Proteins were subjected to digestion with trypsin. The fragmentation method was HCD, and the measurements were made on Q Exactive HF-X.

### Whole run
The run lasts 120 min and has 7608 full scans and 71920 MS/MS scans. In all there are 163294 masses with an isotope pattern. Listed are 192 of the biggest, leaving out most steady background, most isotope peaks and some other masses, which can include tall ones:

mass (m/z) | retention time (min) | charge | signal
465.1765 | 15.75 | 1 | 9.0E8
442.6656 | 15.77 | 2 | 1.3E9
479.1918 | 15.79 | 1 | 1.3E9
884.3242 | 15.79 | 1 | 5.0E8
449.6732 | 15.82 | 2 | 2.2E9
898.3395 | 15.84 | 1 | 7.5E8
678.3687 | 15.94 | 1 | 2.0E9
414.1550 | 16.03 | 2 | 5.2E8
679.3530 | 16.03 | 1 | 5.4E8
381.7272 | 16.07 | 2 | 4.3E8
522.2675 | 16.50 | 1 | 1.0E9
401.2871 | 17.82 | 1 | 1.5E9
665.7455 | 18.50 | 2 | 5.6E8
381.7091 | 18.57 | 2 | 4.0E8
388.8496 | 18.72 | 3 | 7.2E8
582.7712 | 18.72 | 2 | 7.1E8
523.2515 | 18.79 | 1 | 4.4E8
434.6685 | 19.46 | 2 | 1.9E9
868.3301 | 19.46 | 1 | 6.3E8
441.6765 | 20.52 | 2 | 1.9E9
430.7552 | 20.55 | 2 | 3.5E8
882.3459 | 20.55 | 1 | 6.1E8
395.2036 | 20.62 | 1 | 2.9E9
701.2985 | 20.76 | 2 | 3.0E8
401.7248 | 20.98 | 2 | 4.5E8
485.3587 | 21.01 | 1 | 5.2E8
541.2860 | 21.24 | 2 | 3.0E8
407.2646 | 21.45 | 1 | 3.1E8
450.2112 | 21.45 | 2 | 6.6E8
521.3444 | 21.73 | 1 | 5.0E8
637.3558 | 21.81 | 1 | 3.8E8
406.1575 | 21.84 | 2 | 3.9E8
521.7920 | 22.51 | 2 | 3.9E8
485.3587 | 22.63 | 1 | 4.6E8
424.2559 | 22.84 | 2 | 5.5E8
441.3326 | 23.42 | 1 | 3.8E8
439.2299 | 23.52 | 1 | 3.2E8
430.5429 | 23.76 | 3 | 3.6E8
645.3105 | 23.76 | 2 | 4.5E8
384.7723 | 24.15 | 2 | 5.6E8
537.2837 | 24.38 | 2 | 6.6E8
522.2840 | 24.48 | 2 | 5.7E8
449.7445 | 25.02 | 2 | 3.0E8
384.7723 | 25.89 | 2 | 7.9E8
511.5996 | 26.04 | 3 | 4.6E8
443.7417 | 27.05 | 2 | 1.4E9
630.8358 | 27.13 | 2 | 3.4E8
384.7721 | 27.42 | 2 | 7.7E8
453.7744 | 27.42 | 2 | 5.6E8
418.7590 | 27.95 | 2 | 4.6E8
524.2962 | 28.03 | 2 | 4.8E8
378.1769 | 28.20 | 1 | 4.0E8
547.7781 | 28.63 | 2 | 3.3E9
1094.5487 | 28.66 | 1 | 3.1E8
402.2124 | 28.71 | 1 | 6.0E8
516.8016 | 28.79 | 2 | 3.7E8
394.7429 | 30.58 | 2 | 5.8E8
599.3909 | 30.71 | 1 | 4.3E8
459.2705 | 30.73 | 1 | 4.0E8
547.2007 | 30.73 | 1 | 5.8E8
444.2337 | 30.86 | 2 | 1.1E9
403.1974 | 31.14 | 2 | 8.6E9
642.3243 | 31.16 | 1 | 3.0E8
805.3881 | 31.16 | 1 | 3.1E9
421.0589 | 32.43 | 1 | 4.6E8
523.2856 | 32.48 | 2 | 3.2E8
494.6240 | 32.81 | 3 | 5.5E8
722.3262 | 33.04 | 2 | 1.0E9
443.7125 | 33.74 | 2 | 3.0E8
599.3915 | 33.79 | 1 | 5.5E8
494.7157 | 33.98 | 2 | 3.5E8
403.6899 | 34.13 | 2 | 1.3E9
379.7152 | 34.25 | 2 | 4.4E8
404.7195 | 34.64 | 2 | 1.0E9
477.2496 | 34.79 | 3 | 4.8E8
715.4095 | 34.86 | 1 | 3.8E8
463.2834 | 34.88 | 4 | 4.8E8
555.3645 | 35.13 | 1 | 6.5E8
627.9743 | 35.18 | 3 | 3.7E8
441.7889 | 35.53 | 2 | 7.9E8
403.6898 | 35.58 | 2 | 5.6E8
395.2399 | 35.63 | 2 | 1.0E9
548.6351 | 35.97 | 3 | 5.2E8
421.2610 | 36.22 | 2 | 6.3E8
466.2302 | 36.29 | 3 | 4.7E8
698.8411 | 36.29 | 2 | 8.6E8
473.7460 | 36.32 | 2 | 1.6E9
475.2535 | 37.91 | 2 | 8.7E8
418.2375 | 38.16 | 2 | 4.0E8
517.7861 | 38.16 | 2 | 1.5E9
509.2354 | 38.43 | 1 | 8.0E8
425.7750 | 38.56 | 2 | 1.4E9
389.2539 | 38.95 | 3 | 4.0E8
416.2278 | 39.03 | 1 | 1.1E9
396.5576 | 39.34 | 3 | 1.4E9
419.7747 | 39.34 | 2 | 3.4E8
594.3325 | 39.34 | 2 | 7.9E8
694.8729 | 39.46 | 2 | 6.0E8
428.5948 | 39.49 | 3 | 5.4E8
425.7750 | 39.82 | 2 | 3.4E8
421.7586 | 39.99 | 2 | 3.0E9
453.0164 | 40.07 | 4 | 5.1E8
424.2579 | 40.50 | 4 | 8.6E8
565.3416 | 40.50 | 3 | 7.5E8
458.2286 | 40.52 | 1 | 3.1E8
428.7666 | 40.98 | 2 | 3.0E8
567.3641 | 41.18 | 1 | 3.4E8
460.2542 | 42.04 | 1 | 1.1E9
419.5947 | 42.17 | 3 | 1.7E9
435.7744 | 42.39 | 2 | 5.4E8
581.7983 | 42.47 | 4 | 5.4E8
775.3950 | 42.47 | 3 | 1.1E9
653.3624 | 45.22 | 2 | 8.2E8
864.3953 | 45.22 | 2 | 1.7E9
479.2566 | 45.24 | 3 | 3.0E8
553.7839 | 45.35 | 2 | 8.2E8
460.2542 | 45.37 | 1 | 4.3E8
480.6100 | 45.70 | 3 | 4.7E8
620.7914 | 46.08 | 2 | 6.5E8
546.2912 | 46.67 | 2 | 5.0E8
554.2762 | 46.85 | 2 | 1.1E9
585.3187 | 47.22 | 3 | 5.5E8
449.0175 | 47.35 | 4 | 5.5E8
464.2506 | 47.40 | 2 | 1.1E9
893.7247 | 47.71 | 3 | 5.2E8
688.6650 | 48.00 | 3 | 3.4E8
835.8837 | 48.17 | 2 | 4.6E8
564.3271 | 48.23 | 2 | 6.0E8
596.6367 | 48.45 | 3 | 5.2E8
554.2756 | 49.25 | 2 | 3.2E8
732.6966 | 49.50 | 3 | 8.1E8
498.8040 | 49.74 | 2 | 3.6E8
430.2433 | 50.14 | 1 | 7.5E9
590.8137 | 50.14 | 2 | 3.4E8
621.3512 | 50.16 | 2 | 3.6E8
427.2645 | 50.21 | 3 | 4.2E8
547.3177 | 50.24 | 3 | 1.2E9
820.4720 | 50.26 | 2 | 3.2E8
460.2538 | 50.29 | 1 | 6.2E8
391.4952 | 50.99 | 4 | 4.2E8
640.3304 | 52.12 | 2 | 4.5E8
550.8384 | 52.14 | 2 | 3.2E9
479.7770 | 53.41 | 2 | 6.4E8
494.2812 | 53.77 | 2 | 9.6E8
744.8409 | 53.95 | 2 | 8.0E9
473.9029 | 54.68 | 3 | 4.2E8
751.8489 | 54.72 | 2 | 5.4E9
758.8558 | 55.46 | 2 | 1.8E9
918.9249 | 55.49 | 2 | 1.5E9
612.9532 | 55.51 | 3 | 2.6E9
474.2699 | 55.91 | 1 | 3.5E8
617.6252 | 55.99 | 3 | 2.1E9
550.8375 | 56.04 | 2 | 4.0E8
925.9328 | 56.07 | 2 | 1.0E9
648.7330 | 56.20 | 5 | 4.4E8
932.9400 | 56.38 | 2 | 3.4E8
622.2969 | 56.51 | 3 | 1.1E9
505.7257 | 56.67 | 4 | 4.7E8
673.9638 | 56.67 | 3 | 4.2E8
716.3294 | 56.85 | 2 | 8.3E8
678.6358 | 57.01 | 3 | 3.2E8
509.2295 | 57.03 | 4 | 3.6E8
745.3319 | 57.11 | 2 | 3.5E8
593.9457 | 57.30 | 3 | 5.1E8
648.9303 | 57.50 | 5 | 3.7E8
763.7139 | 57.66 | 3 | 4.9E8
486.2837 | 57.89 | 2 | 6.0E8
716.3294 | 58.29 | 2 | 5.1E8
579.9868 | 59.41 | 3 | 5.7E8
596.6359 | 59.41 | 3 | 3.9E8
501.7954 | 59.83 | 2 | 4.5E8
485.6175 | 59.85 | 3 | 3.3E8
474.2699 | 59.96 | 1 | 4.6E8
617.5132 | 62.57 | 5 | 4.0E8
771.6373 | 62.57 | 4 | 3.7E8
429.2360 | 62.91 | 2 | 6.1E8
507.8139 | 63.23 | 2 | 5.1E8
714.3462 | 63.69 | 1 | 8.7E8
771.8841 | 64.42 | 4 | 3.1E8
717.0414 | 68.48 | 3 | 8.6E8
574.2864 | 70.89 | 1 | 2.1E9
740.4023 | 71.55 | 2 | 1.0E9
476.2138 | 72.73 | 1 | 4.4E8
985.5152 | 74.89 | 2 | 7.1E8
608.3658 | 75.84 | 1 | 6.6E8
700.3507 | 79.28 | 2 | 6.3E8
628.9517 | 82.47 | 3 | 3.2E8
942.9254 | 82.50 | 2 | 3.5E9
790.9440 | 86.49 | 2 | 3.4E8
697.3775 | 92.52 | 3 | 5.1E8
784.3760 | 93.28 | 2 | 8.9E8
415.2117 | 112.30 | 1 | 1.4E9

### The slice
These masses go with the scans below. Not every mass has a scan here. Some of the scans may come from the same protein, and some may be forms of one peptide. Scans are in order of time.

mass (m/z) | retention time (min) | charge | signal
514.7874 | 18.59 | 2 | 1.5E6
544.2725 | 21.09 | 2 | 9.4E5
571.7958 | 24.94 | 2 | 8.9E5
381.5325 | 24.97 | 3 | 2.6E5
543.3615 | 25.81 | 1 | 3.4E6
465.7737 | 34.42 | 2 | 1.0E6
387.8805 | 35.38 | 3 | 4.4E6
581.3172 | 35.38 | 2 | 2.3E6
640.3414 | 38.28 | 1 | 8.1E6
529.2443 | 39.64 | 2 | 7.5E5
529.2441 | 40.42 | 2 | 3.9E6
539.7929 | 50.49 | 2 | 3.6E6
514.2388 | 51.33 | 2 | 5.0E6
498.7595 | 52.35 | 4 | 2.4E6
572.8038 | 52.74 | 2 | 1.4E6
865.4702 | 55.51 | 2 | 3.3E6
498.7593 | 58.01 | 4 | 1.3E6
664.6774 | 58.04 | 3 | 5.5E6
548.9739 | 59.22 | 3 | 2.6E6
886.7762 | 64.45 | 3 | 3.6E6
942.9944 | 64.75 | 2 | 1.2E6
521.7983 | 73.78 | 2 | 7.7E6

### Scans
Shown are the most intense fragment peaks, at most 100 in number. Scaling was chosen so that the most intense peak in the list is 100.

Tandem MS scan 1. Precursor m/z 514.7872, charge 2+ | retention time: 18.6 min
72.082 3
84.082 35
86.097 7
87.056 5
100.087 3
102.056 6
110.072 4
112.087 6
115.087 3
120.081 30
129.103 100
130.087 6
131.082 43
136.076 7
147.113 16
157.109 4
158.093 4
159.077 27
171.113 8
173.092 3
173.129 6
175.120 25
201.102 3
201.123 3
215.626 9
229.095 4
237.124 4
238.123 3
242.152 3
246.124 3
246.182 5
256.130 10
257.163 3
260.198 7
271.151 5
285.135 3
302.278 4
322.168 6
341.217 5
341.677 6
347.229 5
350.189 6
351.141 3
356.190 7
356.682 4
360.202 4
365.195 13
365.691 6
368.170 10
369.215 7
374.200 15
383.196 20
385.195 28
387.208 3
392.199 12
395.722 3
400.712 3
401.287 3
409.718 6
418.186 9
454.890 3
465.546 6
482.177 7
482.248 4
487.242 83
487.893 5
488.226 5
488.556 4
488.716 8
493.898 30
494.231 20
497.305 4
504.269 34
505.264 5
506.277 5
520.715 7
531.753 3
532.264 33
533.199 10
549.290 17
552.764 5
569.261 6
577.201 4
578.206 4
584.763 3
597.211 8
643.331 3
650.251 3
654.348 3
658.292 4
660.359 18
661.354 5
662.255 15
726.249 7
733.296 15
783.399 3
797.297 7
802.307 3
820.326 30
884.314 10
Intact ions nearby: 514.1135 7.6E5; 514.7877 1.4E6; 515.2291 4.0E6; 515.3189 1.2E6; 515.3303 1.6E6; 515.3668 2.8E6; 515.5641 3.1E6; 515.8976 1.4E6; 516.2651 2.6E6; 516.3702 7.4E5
Annotation:
m/z 72.08: imm V
m/z 84.08: imm K-NH3
m/z 86.10: imm L/I
m/z 110.07: imm H
m/z 112.09: imm R-NH3
m/z 129.10: y1-H2O
m/z 130.09: y1-NH3
m/z 147.11: y1
m/z 246.18: y2
m/z 285.14: b4^2+
m/z 341.68: b5^2+
m/z 347.23: y3
m/z 383.20: b6-H2O^2+
m/z 392.20: b6^2+
m/z 506.28: precursor-NH3^2+
m/z 569.26: b4
m/z 783.40: b6
Proposed peptides:
* RTC[+71.0371]HITVK 0.35

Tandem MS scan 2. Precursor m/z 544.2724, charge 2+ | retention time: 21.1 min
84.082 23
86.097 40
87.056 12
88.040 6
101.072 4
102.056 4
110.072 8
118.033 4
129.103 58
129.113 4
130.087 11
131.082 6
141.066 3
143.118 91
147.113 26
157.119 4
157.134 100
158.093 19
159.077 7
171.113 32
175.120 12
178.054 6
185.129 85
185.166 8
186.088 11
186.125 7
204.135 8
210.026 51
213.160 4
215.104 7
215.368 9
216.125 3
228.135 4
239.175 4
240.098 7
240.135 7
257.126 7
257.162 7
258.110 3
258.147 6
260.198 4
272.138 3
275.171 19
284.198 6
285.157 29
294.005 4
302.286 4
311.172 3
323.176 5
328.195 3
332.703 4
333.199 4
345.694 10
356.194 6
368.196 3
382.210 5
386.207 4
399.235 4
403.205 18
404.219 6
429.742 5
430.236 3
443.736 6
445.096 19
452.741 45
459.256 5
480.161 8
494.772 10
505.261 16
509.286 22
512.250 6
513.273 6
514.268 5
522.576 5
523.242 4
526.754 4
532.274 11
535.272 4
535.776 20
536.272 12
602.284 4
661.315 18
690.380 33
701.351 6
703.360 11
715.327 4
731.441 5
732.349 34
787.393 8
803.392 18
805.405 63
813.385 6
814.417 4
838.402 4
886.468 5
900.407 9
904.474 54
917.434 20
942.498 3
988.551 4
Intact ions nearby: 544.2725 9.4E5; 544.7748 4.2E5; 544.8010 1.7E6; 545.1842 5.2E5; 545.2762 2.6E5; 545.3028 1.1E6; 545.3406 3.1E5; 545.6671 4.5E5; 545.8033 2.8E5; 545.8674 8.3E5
Annotation:
m/z 84.08: imm K-NH3
m/z 86.10: imm L/I
m/z 87.06: imm N
m/z 101.07: imm Q
m/z 102.06: imm E
m/z 129.10: y1-H2O
m/z 130.09: y1-NH3
m/z 143.12: a2
m/z 147.11: y1
m/z 171.11: b2
m/z 257.13: int. NAA
m/z 257.16: a3
m/z 258.15: y2-NH3
m/z 275.17: y2
m/z 285.16: b3
m/z 356.19: b4
m/z 386.21: y3-NH3
m/z 514.27: y4-H2O
m/z 532.27: y4
m/z 535.27: precursor-H2O^2+
m/z 661.32: y5
m/z 715.33: y6-NH3
m/z 732.35: y6
m/z 803.39: y7
m/z 900.41: y8-NH3
m/z 917.43: y8
Proposed peptides:
* GINAAEEQQK 0.99
Further peaks fit a co-eluting peptide: ALVDGKTEAGK/2 at m/z 544.80, with b2 185.13, y2 204.14, b3 284.20, y5 505.26, y7 690.38, y8 805.41, y9 904.47, b10 942.50

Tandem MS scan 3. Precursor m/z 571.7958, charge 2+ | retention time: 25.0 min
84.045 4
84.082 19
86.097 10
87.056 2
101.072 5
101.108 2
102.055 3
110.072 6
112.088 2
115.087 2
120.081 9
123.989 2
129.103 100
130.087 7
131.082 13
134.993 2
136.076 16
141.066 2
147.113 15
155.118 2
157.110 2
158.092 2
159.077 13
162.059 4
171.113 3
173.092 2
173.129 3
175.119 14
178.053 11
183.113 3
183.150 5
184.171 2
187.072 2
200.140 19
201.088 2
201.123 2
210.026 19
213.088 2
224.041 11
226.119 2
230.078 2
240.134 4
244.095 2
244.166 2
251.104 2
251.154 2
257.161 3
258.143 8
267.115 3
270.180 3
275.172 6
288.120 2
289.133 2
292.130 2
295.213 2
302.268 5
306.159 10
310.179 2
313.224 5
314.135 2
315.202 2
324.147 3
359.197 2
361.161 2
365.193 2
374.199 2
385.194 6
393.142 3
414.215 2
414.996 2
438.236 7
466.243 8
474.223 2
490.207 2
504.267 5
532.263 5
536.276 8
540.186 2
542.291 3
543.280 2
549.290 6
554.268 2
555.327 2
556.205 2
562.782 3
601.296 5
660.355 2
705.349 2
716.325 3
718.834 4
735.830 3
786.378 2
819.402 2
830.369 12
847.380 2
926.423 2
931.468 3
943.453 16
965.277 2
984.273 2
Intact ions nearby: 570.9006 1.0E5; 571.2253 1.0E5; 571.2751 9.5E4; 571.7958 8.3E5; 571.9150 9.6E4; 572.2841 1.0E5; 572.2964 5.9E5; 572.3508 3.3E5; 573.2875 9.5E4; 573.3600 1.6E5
Annotation:
m/z 84.05: imm Q-NH3
m/z 84.08: imm K-NH3
m/z 86.10: imm L/I
m/z 87.06: imm N
m/z 101.07: imm Q
m/z 101.11: imm K
m/z 129.10: y1-H2O
m/z 130.09: y1-NH3
m/z 136.08: imm Y
m/z 147.11: y1
m/z 183.11: b2-NH3
m/z 200.14: b2
m/z 257.16: y2-H2O
m/z 258.14: y2-NH3
m/z 275.17: y2
m/z 295.21: b3-H2O
m/z 313.22: b3
m/z 393.14: int. NDY
m/z 438.24: y3
m/z 536.28: y8^2+
m/z 542.29: b5
m/z 556.21: int. NDYY
m/z 562.78: precursor-H2O^2+
m/z 601.30: y4
m/z 705.35: b6
m/z 716.33: y5
m/z 830.37: y6
m/z 926.42: y7-NH3
m/z 943.45: y7
Proposed peptides:
* AKINDYYQK 0.99

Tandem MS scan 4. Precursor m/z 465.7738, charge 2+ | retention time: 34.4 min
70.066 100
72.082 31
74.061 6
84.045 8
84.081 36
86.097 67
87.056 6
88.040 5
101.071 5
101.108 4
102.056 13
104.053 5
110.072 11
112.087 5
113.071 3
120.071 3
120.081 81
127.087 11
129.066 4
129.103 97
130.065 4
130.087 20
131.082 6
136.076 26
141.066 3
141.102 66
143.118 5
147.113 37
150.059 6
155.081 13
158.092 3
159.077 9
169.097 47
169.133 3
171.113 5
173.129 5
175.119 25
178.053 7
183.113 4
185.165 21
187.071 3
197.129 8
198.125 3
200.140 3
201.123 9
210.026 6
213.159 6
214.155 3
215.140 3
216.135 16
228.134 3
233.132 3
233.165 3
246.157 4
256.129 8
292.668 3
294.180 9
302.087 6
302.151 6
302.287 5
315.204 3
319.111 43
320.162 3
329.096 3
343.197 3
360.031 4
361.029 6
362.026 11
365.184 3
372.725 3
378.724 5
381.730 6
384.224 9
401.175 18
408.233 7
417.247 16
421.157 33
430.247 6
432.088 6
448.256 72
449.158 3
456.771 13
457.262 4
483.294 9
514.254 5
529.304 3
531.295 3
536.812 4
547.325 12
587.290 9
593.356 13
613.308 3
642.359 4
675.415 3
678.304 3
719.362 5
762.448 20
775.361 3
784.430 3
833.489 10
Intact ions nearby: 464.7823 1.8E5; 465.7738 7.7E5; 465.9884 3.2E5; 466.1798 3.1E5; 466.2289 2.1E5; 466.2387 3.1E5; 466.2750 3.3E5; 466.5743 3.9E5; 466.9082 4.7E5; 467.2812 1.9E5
Annotation:
m/z 70.07: imm P
m/z 72.08: imm V
m/z 84.08: imm K-NH3
m/z 101.11: imm K
m/z 120.08: imm F
m/z 127.09: int. PG-CO
m/z 129.10: y1-H2O
m/z 130.09: y1-NH3
m/z 131.08: int. AS-CO
m/z 141.07: int. AS-H2O
m/z 141.10: a2
m/z 147.11: y1
m/z 155.08: int. PG
m/z 159.08: int. AS
m/z 169.10: b2
m/z 169.13: int. VP-CO
m/z 197.13: int. VP
m/z 198.13: int. SK-H2O
m/z 216.14: int. SK
m/z 228.13: a3
m/z 256.13: b3
m/z 294.18: y2
m/z 302.15: int. PGF
m/z 315.20: int. SKV
m/z 372.73: y7-H2O^2+
m/z 381.73: y7^2+
m/z 384.22: b4
m/z 417.25: y8^2+
m/z 430.25: y4-H2O
m/z 448.26: y4
m/z 456.77: precursor-H2O^2+
m/z 457.26: precursor-NH3^2+
m/z 483.29: b5
m/z 547.33: y5
m/z 675.42: y6
m/z 762.45: y7
m/z 784.43: b8
m/z 833.49: y8
Proposed peptides:
* PASKVPGFK 0.99

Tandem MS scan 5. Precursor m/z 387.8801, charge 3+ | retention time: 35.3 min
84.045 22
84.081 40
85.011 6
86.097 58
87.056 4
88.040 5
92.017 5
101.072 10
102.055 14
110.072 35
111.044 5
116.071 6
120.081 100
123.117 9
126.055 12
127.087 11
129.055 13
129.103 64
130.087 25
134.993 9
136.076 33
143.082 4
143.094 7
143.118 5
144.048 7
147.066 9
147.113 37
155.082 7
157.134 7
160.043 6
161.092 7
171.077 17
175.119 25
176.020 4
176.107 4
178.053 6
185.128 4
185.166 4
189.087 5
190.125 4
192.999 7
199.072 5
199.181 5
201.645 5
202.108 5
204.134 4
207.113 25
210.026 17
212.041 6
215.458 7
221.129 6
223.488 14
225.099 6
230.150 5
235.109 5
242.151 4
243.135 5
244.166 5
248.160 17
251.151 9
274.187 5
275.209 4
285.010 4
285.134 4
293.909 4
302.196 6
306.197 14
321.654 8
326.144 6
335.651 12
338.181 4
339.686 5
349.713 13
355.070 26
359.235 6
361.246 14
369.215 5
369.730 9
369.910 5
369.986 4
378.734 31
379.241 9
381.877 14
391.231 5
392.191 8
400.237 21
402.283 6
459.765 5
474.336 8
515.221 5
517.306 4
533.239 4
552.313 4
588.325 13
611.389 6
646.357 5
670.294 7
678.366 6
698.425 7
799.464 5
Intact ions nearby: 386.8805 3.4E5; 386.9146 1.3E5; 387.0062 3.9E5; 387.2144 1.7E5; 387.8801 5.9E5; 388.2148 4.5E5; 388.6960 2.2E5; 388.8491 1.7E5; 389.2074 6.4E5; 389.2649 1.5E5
Annotation:
m/z 84.05: imm Q-NH3
m/z 84.08: imm K-NH3
m/z 86.10: imm L/I
m/z 101.07: a1
m/z 110.07: imm H
m/z 116.07: y2-NH3^2+
m/z 120.08: imm F
m/z 129.10: y1-H2O
m/z 130.09: y1-NH3
m/z 147.11: y1
m/z 199.07: b2-NH3
m/z 230.15: y2-H2O
m/z 248.16: y2
m/z 306.20: y5^2+
m/z 326.14: int. TSH
m/z 335.65: b6-H2O^2+
m/z 338.18: int. SHI
m/z 349.71: y6^2+
m/z 361.25: y3
m/z 381.88: precursor-H2O^3+
m/z 391.23: y7-H2O^2+
m/z 392.19: b7-H2O^2+
m/z 400.24: y7^2+
m/z 533.24: b5-H2O
m/z 611.39: y5
m/z 670.29: b6-H2O
m/z 698.43: y6
m/z 799.46: y7
Proposed peptides:
* QSFTSHILTK 0.99

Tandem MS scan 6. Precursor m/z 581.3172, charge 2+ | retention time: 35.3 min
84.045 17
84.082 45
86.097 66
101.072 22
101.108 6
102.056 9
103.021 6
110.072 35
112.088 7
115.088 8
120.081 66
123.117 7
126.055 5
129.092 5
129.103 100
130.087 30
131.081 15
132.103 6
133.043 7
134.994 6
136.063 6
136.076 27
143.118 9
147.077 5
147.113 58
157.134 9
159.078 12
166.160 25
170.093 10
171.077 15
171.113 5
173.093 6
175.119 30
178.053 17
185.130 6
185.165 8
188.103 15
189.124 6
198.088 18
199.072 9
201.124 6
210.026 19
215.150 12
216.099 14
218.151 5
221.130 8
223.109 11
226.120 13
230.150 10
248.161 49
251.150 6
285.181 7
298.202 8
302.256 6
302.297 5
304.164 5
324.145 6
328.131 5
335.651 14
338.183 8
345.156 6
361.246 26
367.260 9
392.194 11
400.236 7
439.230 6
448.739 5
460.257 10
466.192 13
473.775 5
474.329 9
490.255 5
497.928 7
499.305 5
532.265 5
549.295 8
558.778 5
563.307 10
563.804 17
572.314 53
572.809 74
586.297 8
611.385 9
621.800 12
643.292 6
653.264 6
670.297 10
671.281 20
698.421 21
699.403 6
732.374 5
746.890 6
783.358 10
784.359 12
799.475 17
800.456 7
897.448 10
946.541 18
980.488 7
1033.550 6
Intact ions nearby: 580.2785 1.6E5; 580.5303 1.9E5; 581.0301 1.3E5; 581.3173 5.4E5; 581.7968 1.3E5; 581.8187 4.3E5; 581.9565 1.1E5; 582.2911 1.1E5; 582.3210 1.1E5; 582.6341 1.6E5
The same neutral mass as scan 5, at another charge and at about the same time. Shared peaks include that scan's y1, y2, y3, y5, y6, y7 and y7^2+.
Annotation:
m/z 84.05: imm Q-NH3
m/z 84.08: imm K-NH3
m/z 86.10: imm L/I
m/z 101.07: a1
m/z 101.11: imm K
m/z 110.07: imm H
m/z 120.08: imm F
m/z 129.10: y1-H2O
m/z 130.09: y1-NH3
m/z 147.11: y1
m/z 188.10: a2
m/z 198.09: b2-H2O
m/z 199.07: b2-NH3
m/z 216.10: b2
m/z 230.15: y2-H2O
m/z 248.16: y2
m/z 251.15: int. HI
m/z 335.65: b6-H2O^2+
m/z 338.18: int. SHI
m/z 345.16: b3-H2O
m/z 361.25: y3
m/z 392.19: b7-H2O^2+
m/z 400.24: y7^2+
m/z 439.23: int. TSHI
m/z 448.74: b8-H2O^2+
m/z 473.78: y8^2+
m/z 474.33: y4
m/z 572.31: precursor-H2O^2+
m/z 572.81: precursor-NH3^2+
m/z 611.39: y5
m/z 670.30: b6-H2O
m/z 671.28: b6-NH3
m/z 698.42: y6
m/z 784.36: b7-NH3
m/z 799.48: y7
m/z 897.45: b8-NH3
m/z 946.54: y8
m/z 1033.55: y9
Proposed peptides:
* QSFTSHILTK 0.99

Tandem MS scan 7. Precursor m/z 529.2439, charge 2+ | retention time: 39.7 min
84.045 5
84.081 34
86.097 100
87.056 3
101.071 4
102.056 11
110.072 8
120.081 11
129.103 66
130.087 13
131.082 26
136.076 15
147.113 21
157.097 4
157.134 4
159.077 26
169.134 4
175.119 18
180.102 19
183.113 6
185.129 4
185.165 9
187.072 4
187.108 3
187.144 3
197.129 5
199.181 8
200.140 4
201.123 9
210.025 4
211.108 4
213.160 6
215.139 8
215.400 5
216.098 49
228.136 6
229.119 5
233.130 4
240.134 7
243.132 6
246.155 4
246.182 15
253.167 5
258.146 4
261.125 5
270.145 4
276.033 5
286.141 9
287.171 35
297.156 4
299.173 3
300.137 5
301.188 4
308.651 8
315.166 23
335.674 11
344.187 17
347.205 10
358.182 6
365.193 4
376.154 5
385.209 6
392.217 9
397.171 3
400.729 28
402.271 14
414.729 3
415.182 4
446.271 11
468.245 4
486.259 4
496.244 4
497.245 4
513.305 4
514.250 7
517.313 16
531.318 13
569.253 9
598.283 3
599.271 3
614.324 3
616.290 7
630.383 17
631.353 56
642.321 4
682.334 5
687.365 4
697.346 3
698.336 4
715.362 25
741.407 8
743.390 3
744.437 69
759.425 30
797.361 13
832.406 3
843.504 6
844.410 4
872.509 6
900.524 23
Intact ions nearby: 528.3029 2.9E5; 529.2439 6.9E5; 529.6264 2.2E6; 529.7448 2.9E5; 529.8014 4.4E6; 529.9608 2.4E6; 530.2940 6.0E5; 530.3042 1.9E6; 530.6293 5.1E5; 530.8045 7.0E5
Annotation:
m/z 86.10: imm L/I
m/z 136.08: imm Y
m/z 175.12: y1
m/z 197.13: b2-CH4SO
m/z 233.13: a2
m/z 261.13: b2
m/z 376.15: b3
m/z 497.25: precursor-CH4SO^2+
m/z 569.25: y4
m/z 682.33: y5
m/z 797.36: y6
Proposed peptides:
* LM[+15.9949]DLGC[+71.0371]YR 0.30

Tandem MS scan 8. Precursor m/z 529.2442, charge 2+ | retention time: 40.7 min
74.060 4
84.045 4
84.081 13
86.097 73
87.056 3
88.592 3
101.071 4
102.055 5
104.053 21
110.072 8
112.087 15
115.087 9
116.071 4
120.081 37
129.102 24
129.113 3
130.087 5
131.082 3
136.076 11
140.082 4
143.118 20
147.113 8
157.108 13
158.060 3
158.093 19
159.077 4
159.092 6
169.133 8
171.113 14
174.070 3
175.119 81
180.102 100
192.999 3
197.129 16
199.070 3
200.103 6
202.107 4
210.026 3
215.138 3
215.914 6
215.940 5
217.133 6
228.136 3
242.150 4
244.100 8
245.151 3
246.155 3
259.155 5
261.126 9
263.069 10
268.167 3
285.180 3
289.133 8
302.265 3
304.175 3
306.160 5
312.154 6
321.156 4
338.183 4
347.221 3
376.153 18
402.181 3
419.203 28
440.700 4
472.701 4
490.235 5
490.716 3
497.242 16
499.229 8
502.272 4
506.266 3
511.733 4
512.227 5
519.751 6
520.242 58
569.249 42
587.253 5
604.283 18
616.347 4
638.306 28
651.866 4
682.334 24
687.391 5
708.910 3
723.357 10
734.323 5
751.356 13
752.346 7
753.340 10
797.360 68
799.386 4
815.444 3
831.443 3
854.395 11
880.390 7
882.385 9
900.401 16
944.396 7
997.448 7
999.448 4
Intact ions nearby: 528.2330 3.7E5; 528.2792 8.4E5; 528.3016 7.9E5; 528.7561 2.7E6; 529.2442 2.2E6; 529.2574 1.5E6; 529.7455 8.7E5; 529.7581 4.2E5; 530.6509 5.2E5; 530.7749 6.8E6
Annotation:
m/z 86.10: imm L/I
m/z 104.05: imm M
m/z 136.08: imm Y
m/z 197.13: b2-CH4SO
m/z 261.13: b2
m/z 312.15: b3-CH4SO
m/z 376.15: b3
m/z 440.70: y7-CH4SO^2+
m/z 472.70: y7^2+
m/z 497.24: precursor-CH4SO^2+
m/z 512.23: y3
m/z 520.24: precursor-H2O^2+
m/z 569.25: y4
m/z 682.33: y5
m/z 797.36: y6
m/z 944.40: y7
Proposed peptides:
* LM[+15.9949]DLGC[+57.0215]YR[+14.0157] 0.65
Further peaks fit a co-eluting peptide: RFDANFMR/2 at m/z 528.76, with y1 175.12, b2 304.18, y2 306.16, b3 419.20, b5 604.28, y5 638.31, b6 751.36, y7 900.40

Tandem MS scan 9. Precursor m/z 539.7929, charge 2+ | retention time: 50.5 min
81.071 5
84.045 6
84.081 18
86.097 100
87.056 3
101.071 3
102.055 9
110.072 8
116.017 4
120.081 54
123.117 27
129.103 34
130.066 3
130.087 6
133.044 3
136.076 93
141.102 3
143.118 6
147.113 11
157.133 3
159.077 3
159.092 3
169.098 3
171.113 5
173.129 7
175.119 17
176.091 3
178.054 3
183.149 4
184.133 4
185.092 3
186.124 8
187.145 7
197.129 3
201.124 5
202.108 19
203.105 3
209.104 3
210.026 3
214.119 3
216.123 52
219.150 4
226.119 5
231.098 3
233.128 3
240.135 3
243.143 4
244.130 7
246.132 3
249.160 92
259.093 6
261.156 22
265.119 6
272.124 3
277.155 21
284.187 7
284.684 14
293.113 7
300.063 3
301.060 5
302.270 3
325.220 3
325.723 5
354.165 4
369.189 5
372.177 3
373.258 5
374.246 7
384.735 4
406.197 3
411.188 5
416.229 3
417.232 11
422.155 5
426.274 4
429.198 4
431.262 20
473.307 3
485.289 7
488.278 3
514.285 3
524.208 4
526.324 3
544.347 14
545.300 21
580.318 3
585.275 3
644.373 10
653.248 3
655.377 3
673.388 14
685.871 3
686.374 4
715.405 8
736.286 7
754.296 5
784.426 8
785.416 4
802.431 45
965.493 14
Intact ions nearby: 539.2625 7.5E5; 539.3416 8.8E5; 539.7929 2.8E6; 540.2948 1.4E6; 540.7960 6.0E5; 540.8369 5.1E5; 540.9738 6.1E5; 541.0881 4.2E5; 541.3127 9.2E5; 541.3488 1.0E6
Annotation:
m/z 84.05: imm E-H2O
m/z 84.08: imm K-NH3
m/z 86.10: imm L/I
m/z 87.06: imm N
m/z 102.06: imm E
m/z 129.10: y1-H2O
m/z 130.09: y1-NH3
m/z 136.08: imm Y
m/z 143.12: int. LG-CO
m/z 147.11: y1
m/z 171.11: int. LG
m/z 231.10: int. EE-CO
m/z 243.14: y2-H2O
m/z 244.13: y2-NH3
m/z 249.16: a2
m/z 259.09: int. EE
m/z 261.16: y2
m/z 265.12: int. YE-CO
m/z 277.16: b2
m/z 293.11: int. YE
m/z 354.17: int. EEL-H2O
m/z 372.18: int. EEL
m/z 406.20: b3
m/z 422.16: int. YEE
m/z 429.20: int. EELG
m/z 431.26: y4
m/z 544.35: y5
m/z 655.38: y6-H2O
m/z 673.39: y6
m/z 784.43: y7-H2O
m/z 802.43: y7
m/z 965.49: y8
Proposed peptides:
* LYEELGLNK 0.99

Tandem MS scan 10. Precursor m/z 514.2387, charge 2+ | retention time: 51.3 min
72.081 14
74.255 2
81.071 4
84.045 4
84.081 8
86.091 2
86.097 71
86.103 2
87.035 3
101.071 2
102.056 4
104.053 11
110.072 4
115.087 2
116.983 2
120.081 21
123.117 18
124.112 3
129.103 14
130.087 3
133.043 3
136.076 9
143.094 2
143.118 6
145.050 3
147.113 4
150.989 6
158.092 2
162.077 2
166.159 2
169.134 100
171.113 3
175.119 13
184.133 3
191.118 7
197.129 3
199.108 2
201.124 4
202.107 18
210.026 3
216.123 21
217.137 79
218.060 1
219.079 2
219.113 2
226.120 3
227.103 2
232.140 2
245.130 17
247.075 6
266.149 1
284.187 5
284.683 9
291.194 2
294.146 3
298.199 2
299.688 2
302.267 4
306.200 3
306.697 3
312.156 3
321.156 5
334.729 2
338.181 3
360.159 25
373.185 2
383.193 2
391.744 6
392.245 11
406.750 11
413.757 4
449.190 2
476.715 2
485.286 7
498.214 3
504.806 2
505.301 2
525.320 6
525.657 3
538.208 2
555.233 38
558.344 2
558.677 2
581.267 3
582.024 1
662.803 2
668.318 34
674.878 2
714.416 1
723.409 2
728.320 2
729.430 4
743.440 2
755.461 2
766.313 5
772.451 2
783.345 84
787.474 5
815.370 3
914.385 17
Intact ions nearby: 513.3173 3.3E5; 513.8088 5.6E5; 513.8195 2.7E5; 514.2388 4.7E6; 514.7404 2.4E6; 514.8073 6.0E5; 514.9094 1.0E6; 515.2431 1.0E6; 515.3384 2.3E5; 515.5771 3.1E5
Annotation:
m/z 86.10: imm L/I
m/z 104.05: imm M
m/z 133.04: imm C(cam)
m/z 136.08: imm Y
m/z 143.12: int. LG-CO
m/z 158.09: y1-NH3
m/z 171.11: int. LG
m/z 175.12: y1
m/z 217.14: a2
m/z 218.06: int. GC[+57.0215]
m/z 219.08: int. MD-CO
m/z 245.13: b2
m/z 247.08: int. MD
m/z 321.16: y2-NH3
m/z 338.18: y2
m/z 360.16: b3
m/z 498.21: y3
m/z 538.21: y4-NH3
m/z 555.23: y4
m/z 668.32: y5
m/z 766.31: y6-NH3
m/z 783.35: y6
m/z 914.39: y7
Proposed peptides:
* LMDLGC[+57.0215]YR 0.99

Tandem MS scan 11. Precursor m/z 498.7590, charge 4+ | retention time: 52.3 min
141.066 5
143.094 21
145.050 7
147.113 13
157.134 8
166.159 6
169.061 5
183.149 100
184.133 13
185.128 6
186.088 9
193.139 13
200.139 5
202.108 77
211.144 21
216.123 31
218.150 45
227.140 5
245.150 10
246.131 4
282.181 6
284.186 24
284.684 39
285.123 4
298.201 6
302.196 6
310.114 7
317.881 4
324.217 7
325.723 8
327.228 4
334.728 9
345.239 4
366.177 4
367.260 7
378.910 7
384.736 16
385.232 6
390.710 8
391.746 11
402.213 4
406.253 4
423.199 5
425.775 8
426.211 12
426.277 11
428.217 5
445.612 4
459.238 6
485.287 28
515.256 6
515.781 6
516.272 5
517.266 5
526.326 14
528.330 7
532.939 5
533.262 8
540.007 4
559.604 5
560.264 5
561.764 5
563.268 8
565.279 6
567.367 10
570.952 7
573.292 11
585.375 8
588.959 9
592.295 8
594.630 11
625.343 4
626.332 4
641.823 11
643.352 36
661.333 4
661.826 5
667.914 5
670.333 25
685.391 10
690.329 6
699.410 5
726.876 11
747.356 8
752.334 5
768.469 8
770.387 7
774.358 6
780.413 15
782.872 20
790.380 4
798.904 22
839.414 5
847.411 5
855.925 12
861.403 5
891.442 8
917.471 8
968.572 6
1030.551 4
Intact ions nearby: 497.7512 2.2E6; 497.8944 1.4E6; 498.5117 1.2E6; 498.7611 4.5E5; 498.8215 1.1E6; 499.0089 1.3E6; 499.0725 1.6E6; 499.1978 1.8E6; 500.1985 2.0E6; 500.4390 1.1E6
Annotation:
m/z 147.11: y1
m/z 183.15: a2
m/z 200.14: y2-H2O
m/z 211.14: b2
m/z 218.15: y2
m/z 282.18: b3
m/z 310.11: int. GHD
m/z 366.18: int. HDI
m/z 390.71: y7^2+
m/z 423.20: int. LGHD
m/z 426.21: int. PRGD
m/z 428.22: y11^3+
m/z 459.24: y8^2+
m/z 515.78: y9^2+
m/z 532.94: y15^3+
m/z 570.95: y16^3+
m/z 573.29: y10^2+
m/z 592.30: b17^3+
m/z 594.63: y17^3+
m/z 625.34: y6-H2O
m/z 641.82: y11^2+
m/z 643.35: y6
m/z 661.33: y12-H2O^2+
m/z 661.83: y12-NH3^2+
m/z 670.33: y12^2+
m/z 726.88: y13^2+
m/z 770.39: y14^2+
m/z 780.41: y7
m/z 798.90: y15^2+
m/z 847.41: y16-NH3^2+
m/z 855.93: y16^2+
m/z 891.44: y17^2+
m/z 917.47: y8
m/z 1030.55: y9
Proposed peptides:
* PIANGSLGHDIHHPRGDAK 0.99

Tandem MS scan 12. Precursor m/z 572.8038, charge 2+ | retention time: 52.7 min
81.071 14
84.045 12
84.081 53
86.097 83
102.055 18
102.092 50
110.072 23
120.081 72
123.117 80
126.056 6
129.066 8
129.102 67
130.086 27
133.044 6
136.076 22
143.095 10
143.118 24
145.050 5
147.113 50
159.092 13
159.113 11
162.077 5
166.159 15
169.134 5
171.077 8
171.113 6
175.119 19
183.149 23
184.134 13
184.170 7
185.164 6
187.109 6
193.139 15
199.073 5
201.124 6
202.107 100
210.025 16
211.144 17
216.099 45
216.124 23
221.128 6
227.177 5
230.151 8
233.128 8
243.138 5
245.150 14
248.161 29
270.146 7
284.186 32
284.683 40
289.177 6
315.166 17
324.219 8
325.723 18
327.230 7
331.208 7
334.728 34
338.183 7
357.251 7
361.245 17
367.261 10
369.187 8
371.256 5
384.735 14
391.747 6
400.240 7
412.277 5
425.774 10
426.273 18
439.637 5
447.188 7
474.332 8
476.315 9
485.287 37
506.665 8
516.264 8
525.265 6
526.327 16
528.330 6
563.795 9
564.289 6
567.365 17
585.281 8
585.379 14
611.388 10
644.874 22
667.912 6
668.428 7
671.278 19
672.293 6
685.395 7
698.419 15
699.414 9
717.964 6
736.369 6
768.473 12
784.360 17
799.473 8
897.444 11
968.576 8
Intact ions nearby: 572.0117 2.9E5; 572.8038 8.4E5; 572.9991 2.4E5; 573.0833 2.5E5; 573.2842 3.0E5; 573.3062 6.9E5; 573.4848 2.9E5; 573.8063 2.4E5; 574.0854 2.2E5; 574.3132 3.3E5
Against scan 5, the neutral mass is about 17.03 Da lighter. The peaks in common include that scan's y1, y2, y3, y5, y6, y7 and y7^2+.
Annotation:
m/z 84.05: a1
m/z 84.08: imm K-NH3
m/z 86.10: imm L/I
m/z 110.07: imm H
m/z 120.08: imm F
m/z 129.10: y1-H2O
m/z 130.09: y1-NH3
m/z 147.11: y1
m/z 171.08: a2
m/z 199.07: b2
m/z 230.15: y2-H2O
m/z 248.16: y2
m/z 338.18: int. SHI
m/z 361.25: y3
m/z 400.24: y7^2+
m/z 447.19: b4
m/z 474.33: y4
m/z 563.80: precursor-H2O^2+
m/z 564.29: precursor-NH3^2+
m/z 611.39: y5
m/z 671.28: b6
m/z 698.42: y6
m/z 784.36: b7
m/z 799.47: y7
m/z 897.44: b8
Proposed peptides:
* [-17.0265]-QSFTSHILTK 0.99

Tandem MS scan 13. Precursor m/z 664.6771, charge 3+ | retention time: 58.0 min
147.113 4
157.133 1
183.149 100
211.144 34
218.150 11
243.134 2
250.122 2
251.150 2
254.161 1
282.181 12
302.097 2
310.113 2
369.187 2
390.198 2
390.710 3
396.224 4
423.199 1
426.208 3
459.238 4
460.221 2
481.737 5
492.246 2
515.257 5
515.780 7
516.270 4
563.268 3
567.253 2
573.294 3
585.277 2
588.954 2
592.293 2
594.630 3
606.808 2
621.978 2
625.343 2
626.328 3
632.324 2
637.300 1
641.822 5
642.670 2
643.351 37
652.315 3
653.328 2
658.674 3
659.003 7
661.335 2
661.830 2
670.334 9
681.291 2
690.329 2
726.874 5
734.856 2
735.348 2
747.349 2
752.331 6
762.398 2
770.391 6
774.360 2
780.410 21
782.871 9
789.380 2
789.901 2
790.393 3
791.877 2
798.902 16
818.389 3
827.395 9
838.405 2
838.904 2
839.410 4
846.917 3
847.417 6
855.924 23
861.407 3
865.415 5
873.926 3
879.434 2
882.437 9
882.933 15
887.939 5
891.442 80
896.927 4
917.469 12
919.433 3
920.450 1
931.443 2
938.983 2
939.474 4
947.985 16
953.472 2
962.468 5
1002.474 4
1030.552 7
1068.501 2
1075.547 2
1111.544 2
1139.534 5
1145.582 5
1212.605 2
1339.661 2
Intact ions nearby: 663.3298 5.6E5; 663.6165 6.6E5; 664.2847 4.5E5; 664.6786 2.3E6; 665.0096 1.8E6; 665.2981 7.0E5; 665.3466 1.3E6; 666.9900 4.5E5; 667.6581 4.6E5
Same neutral mass as scan 11, in a different charge state, but 6 min later. The peaks in common include scan 11's y11^2+, y12^2+, y13^2+, y14^2+, y15^2+, y16^2+, y17^2+ and y17^3+.
Annotation:
m/z 147.11: y1
m/z 183.15: a2
m/z 211.14: b2
m/z 218.15: y2
m/z 251.15: int. IH
m/z 254.16: int. PR
m/z 282.18: b3
m/z 310.11: int. GHD
m/z 390.20: y4
m/z 390.71: y7^2+
m/z 396.22: b4
m/z 423.20: int. LGHD
m/z 426.21: int. PRGD
m/z 459.24: y8^2+
m/z 481.74: b10^2+
m/z 515.78: y9^2+
m/z 573.29: y10^2+
m/z 594.63: y17^3+
m/z 606.81: b12^2+
m/z 625.34: y6-H2O
m/z 626.33: y6-NH3
m/z 632.32: y18^3+
m/z 641.82: y11^2+
m/z 643.35: y6
m/z 658.67: precursor-H2O^3+
m/z 659.00: precursor-NH3^3+
m/z 661.34: y12-H2O^2+
m/z 670.33: y12^2+
m/z 726.87: y13^2+
m/z 762.40: y7-H2O
m/z 770.39: y14^2+
m/z 780.41: y7
m/z 789.90: y15-H2O^2+
m/z 790.39: y15-NH3^2+
m/z 798.90: y15^2+
m/z 846.92: y16-H2O^2+
m/z 847.42: y16-NH3^2+
m/z 855.92: y16^2+
m/z 879.43: b17-NH3^2+
m/z 882.44: y17-H2O^2+
m/z 882.93: y17-NH3^2+
m/z 887.94: b17^2+
m/z 891.44: y17^2+
m/z 917.47: y8
m/z 938.98: y18-H2O^2+
m/z 939.47: y18-NH3^2+
m/z 947.99: y18^2+
m/z 962.47: b10
m/z 1030.55: y9
m/z 1075.55: b11
m/z 1145.58: y10
m/z 1212.61: b12
m/z 1339.66: y12
Proposed peptides:
* PIANGSLGHDIHHPRGDAK 0.99

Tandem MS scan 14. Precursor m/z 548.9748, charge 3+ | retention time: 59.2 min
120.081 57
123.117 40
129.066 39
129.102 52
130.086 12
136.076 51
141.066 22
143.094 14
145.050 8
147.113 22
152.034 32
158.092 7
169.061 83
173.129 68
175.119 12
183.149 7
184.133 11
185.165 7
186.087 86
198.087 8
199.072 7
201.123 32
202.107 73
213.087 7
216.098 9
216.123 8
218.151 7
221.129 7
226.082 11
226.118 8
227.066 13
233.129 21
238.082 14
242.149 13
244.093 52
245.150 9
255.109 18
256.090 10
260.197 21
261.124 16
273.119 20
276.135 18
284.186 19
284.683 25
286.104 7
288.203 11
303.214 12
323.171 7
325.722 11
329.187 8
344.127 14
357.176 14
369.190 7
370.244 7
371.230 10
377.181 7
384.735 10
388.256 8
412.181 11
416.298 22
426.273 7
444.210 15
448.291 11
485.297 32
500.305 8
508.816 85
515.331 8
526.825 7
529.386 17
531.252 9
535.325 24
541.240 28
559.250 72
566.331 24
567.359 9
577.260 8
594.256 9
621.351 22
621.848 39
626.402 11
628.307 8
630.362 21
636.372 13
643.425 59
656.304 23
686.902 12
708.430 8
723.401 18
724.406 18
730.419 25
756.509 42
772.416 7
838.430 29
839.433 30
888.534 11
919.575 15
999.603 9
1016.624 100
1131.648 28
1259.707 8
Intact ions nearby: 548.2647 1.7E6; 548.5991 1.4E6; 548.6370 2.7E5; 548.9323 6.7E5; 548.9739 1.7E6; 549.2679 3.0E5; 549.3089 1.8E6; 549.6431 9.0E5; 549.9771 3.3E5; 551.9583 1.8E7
Annotation:
m/z 129.10: y1-H2O
m/z 130.09: y1-NH3
m/z 136.08: imm Y
m/z 147.11: y1
m/z 158.09: a2
m/z 169.06: b2-NH3
m/z 173.13: int. SL-CO
m/z 186.09: b2
m/z 198.09: int. QS-H2O
m/z 201.12: int. SL
m/z 213.09: int. DP
m/z 216.10: int. QS
m/z 233.13: int. PY-CO
m/z 242.15: int. LQ
m/z 244.09: int. QD
m/z 255.11: b3-H2O
m/z 256.09: b3-NH3
m/z 261.12: int. PY
m/z 273.12: b3
m/z 303.21: y2
m/z 357.18: int. LQD
m/z 370.24: y6-NH3^2+
m/z 416.30: y3
m/z 444.21: int. SLQD
m/z 500.31: y8-NH3^2+
m/z 508.82: y8^2+
m/z 529.39: y4
m/z 566.33: y9^2+
m/z 621.35: y10-H2O^2+
m/z 621.85: y10-NH3^2+
m/z 626.40: y5-NH3
m/z 630.36: y10^2+
m/z 643.43: y5
m/z 686.90: y11^2+
m/z 730.42: y12^2+
m/z 756.51: y6
m/z 919.58: y7
m/z 999.60: y8-NH3
m/z 1016.62: y8
m/z 1131.65: y9
m/z 1259.71: y10
Proposed peptides:
* GQSLQDPYLNILRK 0.99
Further peaks fit a co-eluting peptide: EGDKFPMDSTFQIK/3 at m/z 548.26, with y2 260.20, y3 388.26, y4 535.33, b5 577.26, y5 636.37, y6 723.40, y7 838.43

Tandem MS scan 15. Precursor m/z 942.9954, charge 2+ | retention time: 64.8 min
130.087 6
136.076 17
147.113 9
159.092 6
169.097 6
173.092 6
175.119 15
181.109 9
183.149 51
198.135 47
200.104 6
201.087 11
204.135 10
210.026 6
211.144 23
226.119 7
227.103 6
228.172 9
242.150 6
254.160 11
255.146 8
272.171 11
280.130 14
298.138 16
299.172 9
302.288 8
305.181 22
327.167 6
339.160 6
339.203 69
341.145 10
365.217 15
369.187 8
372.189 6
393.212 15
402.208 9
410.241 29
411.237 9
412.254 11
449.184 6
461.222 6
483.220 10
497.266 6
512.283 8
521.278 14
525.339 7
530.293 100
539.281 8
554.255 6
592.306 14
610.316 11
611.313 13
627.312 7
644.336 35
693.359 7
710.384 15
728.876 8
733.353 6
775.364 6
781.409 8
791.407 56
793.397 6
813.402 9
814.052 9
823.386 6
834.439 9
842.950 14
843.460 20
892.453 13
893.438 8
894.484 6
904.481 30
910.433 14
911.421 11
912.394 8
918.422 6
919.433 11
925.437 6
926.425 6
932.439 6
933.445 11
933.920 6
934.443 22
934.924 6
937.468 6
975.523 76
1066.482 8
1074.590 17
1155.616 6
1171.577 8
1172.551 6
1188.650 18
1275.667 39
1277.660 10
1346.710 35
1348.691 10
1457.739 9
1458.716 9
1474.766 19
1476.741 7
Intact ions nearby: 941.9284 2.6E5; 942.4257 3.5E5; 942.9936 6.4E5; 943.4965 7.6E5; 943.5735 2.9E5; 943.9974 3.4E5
Annotation:
m/z 130.09: y1-NH3
m/z 147.11: y1
m/z 169.10: int. AP
m/z 173.09: a2
m/z 183.15: int. PI-CO
m/z 200.10: int. QA
m/z 201.09: b2
m/z 204.14: y2
m/z 211.14: int. PI
m/z 226.12: int. PQ
m/z 242.15: int. IQ
m/z 280.13: b3-H2O
m/z 298.14: b3
m/z 305.18: y3
m/z 327.17: int. PQT
m/z 339.20: int. PIQ
m/z 372.19: int. ASNV
m/z 393.21: b4-H2O
m/z 410.24: int. APIQ
m/z 512.28: y5-H2O
m/z 521.28: b5-H2O
m/z 530.29: y5
m/z 539.28: b5
m/z 592.31: b6-H2O
m/z 610.32: b6
m/z 611.31: int. PIQASN
m/z 627.31: y6-NH3
m/z 644.34: y6
m/z 728.88: y14-H2O^2+
m/z 791.41: y7
m/z 793.40: b8-H2O
m/z 834.44: y16-NH3^2+
m/z 842.95: y16^2+
m/z 892.45: b9-H2O
m/z 893.44: b9-NH3
m/z 904.48: y8
m/z 975.52: y9
m/z 1074.59: y10
m/z 1188.65: y11
m/z 1275.67: y12
m/z 1346.71: y13
m/z 1457.74: y14-NH3
m/z 1474.77: y14
Proposed peptides:
* EAPIQASNVAIFNPQTGK 0.99

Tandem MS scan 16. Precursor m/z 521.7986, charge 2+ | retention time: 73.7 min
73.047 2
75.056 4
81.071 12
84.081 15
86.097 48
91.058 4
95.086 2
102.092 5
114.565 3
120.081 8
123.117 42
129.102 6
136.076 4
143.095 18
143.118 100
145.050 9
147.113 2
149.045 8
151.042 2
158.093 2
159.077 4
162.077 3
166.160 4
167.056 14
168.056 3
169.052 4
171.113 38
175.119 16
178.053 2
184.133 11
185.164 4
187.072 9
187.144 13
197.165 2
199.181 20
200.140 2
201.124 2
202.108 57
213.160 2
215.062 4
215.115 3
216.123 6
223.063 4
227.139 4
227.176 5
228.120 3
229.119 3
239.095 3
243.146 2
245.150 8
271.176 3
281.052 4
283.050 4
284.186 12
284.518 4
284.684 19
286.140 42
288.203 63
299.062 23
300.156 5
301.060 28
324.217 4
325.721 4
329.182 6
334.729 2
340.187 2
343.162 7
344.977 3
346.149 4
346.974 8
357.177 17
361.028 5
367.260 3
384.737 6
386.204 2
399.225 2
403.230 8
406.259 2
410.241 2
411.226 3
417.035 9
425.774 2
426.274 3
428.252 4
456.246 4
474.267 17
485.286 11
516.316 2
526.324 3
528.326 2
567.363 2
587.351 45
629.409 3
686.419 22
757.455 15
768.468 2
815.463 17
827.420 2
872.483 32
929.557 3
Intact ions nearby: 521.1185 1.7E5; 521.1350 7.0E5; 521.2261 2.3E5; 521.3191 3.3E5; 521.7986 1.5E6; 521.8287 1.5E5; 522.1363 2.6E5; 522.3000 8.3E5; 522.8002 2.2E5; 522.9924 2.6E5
Annotation:
m/z 86.10: imm L/I
m/z 143.12: a2
m/z 158.09: y1-NH3
m/z 159.08: int. DA-CO
m/z 171.11: b2
m/z 175.12: y1
m/z 185.16: int. VL-CO
m/z 187.07: int. DA
m/z 201.12: int. ID-CO
m/z 213.16: int. VL
m/z 229.12: int. ID
m/z 271.18: y2-NH3
m/z 286.14: b3
m/z 288.20: y2
m/z 300.16: int. IDA
m/z 329.18: a4
m/z 357.18: b4
m/z 386.20: y3-NH3
m/z 399.23: int. IDAV
m/z 403.23: y3
m/z 428.25: a5
m/z 456.25: b5
m/z 474.27: y4
m/z 587.35: y5
m/z 686.42: y6
m/z 757.46: y7
m/z 872.48: y8
Proposed peptides:
* GIDAVLADLR 0.99

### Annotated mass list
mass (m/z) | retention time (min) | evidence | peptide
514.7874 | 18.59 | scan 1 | RTC[+71.0371]HITVK (only a guess)
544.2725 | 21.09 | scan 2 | GINAAEEQQK
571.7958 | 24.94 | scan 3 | AKINDYYQK
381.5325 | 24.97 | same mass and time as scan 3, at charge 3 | AKINDYYQK
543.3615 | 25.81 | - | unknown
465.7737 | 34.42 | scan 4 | PASKVPGFK
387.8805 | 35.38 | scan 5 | QSFTSHILTK
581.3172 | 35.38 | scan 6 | QSFTSHILTK
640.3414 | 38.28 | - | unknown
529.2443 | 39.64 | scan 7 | LM[+15.9949]DLGC[+71.0371]YR (only a guess)
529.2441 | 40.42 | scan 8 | LM[+15.9949]DLGC[+57.0215]YR[+14.0157] (uncertain)
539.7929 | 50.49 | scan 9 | LYEELGLNK
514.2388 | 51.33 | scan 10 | LMDLGC[+57.0215]YR
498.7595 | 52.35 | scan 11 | PIANGSLGHDIHHPRGDAK
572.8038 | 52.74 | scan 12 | [-17.0265]-QSFTSHILTK
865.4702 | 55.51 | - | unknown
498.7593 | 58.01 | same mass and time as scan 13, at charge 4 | PIANGSLGHDIHHPRGDAK
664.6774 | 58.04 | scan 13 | PIANGSLGHDIHHPRGDAK
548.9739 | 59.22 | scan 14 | GQSLQDPYLNILRK
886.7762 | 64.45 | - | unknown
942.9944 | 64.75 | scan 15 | EAPIQASNVAIFNPQTGK
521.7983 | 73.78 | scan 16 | GIDAVLADLR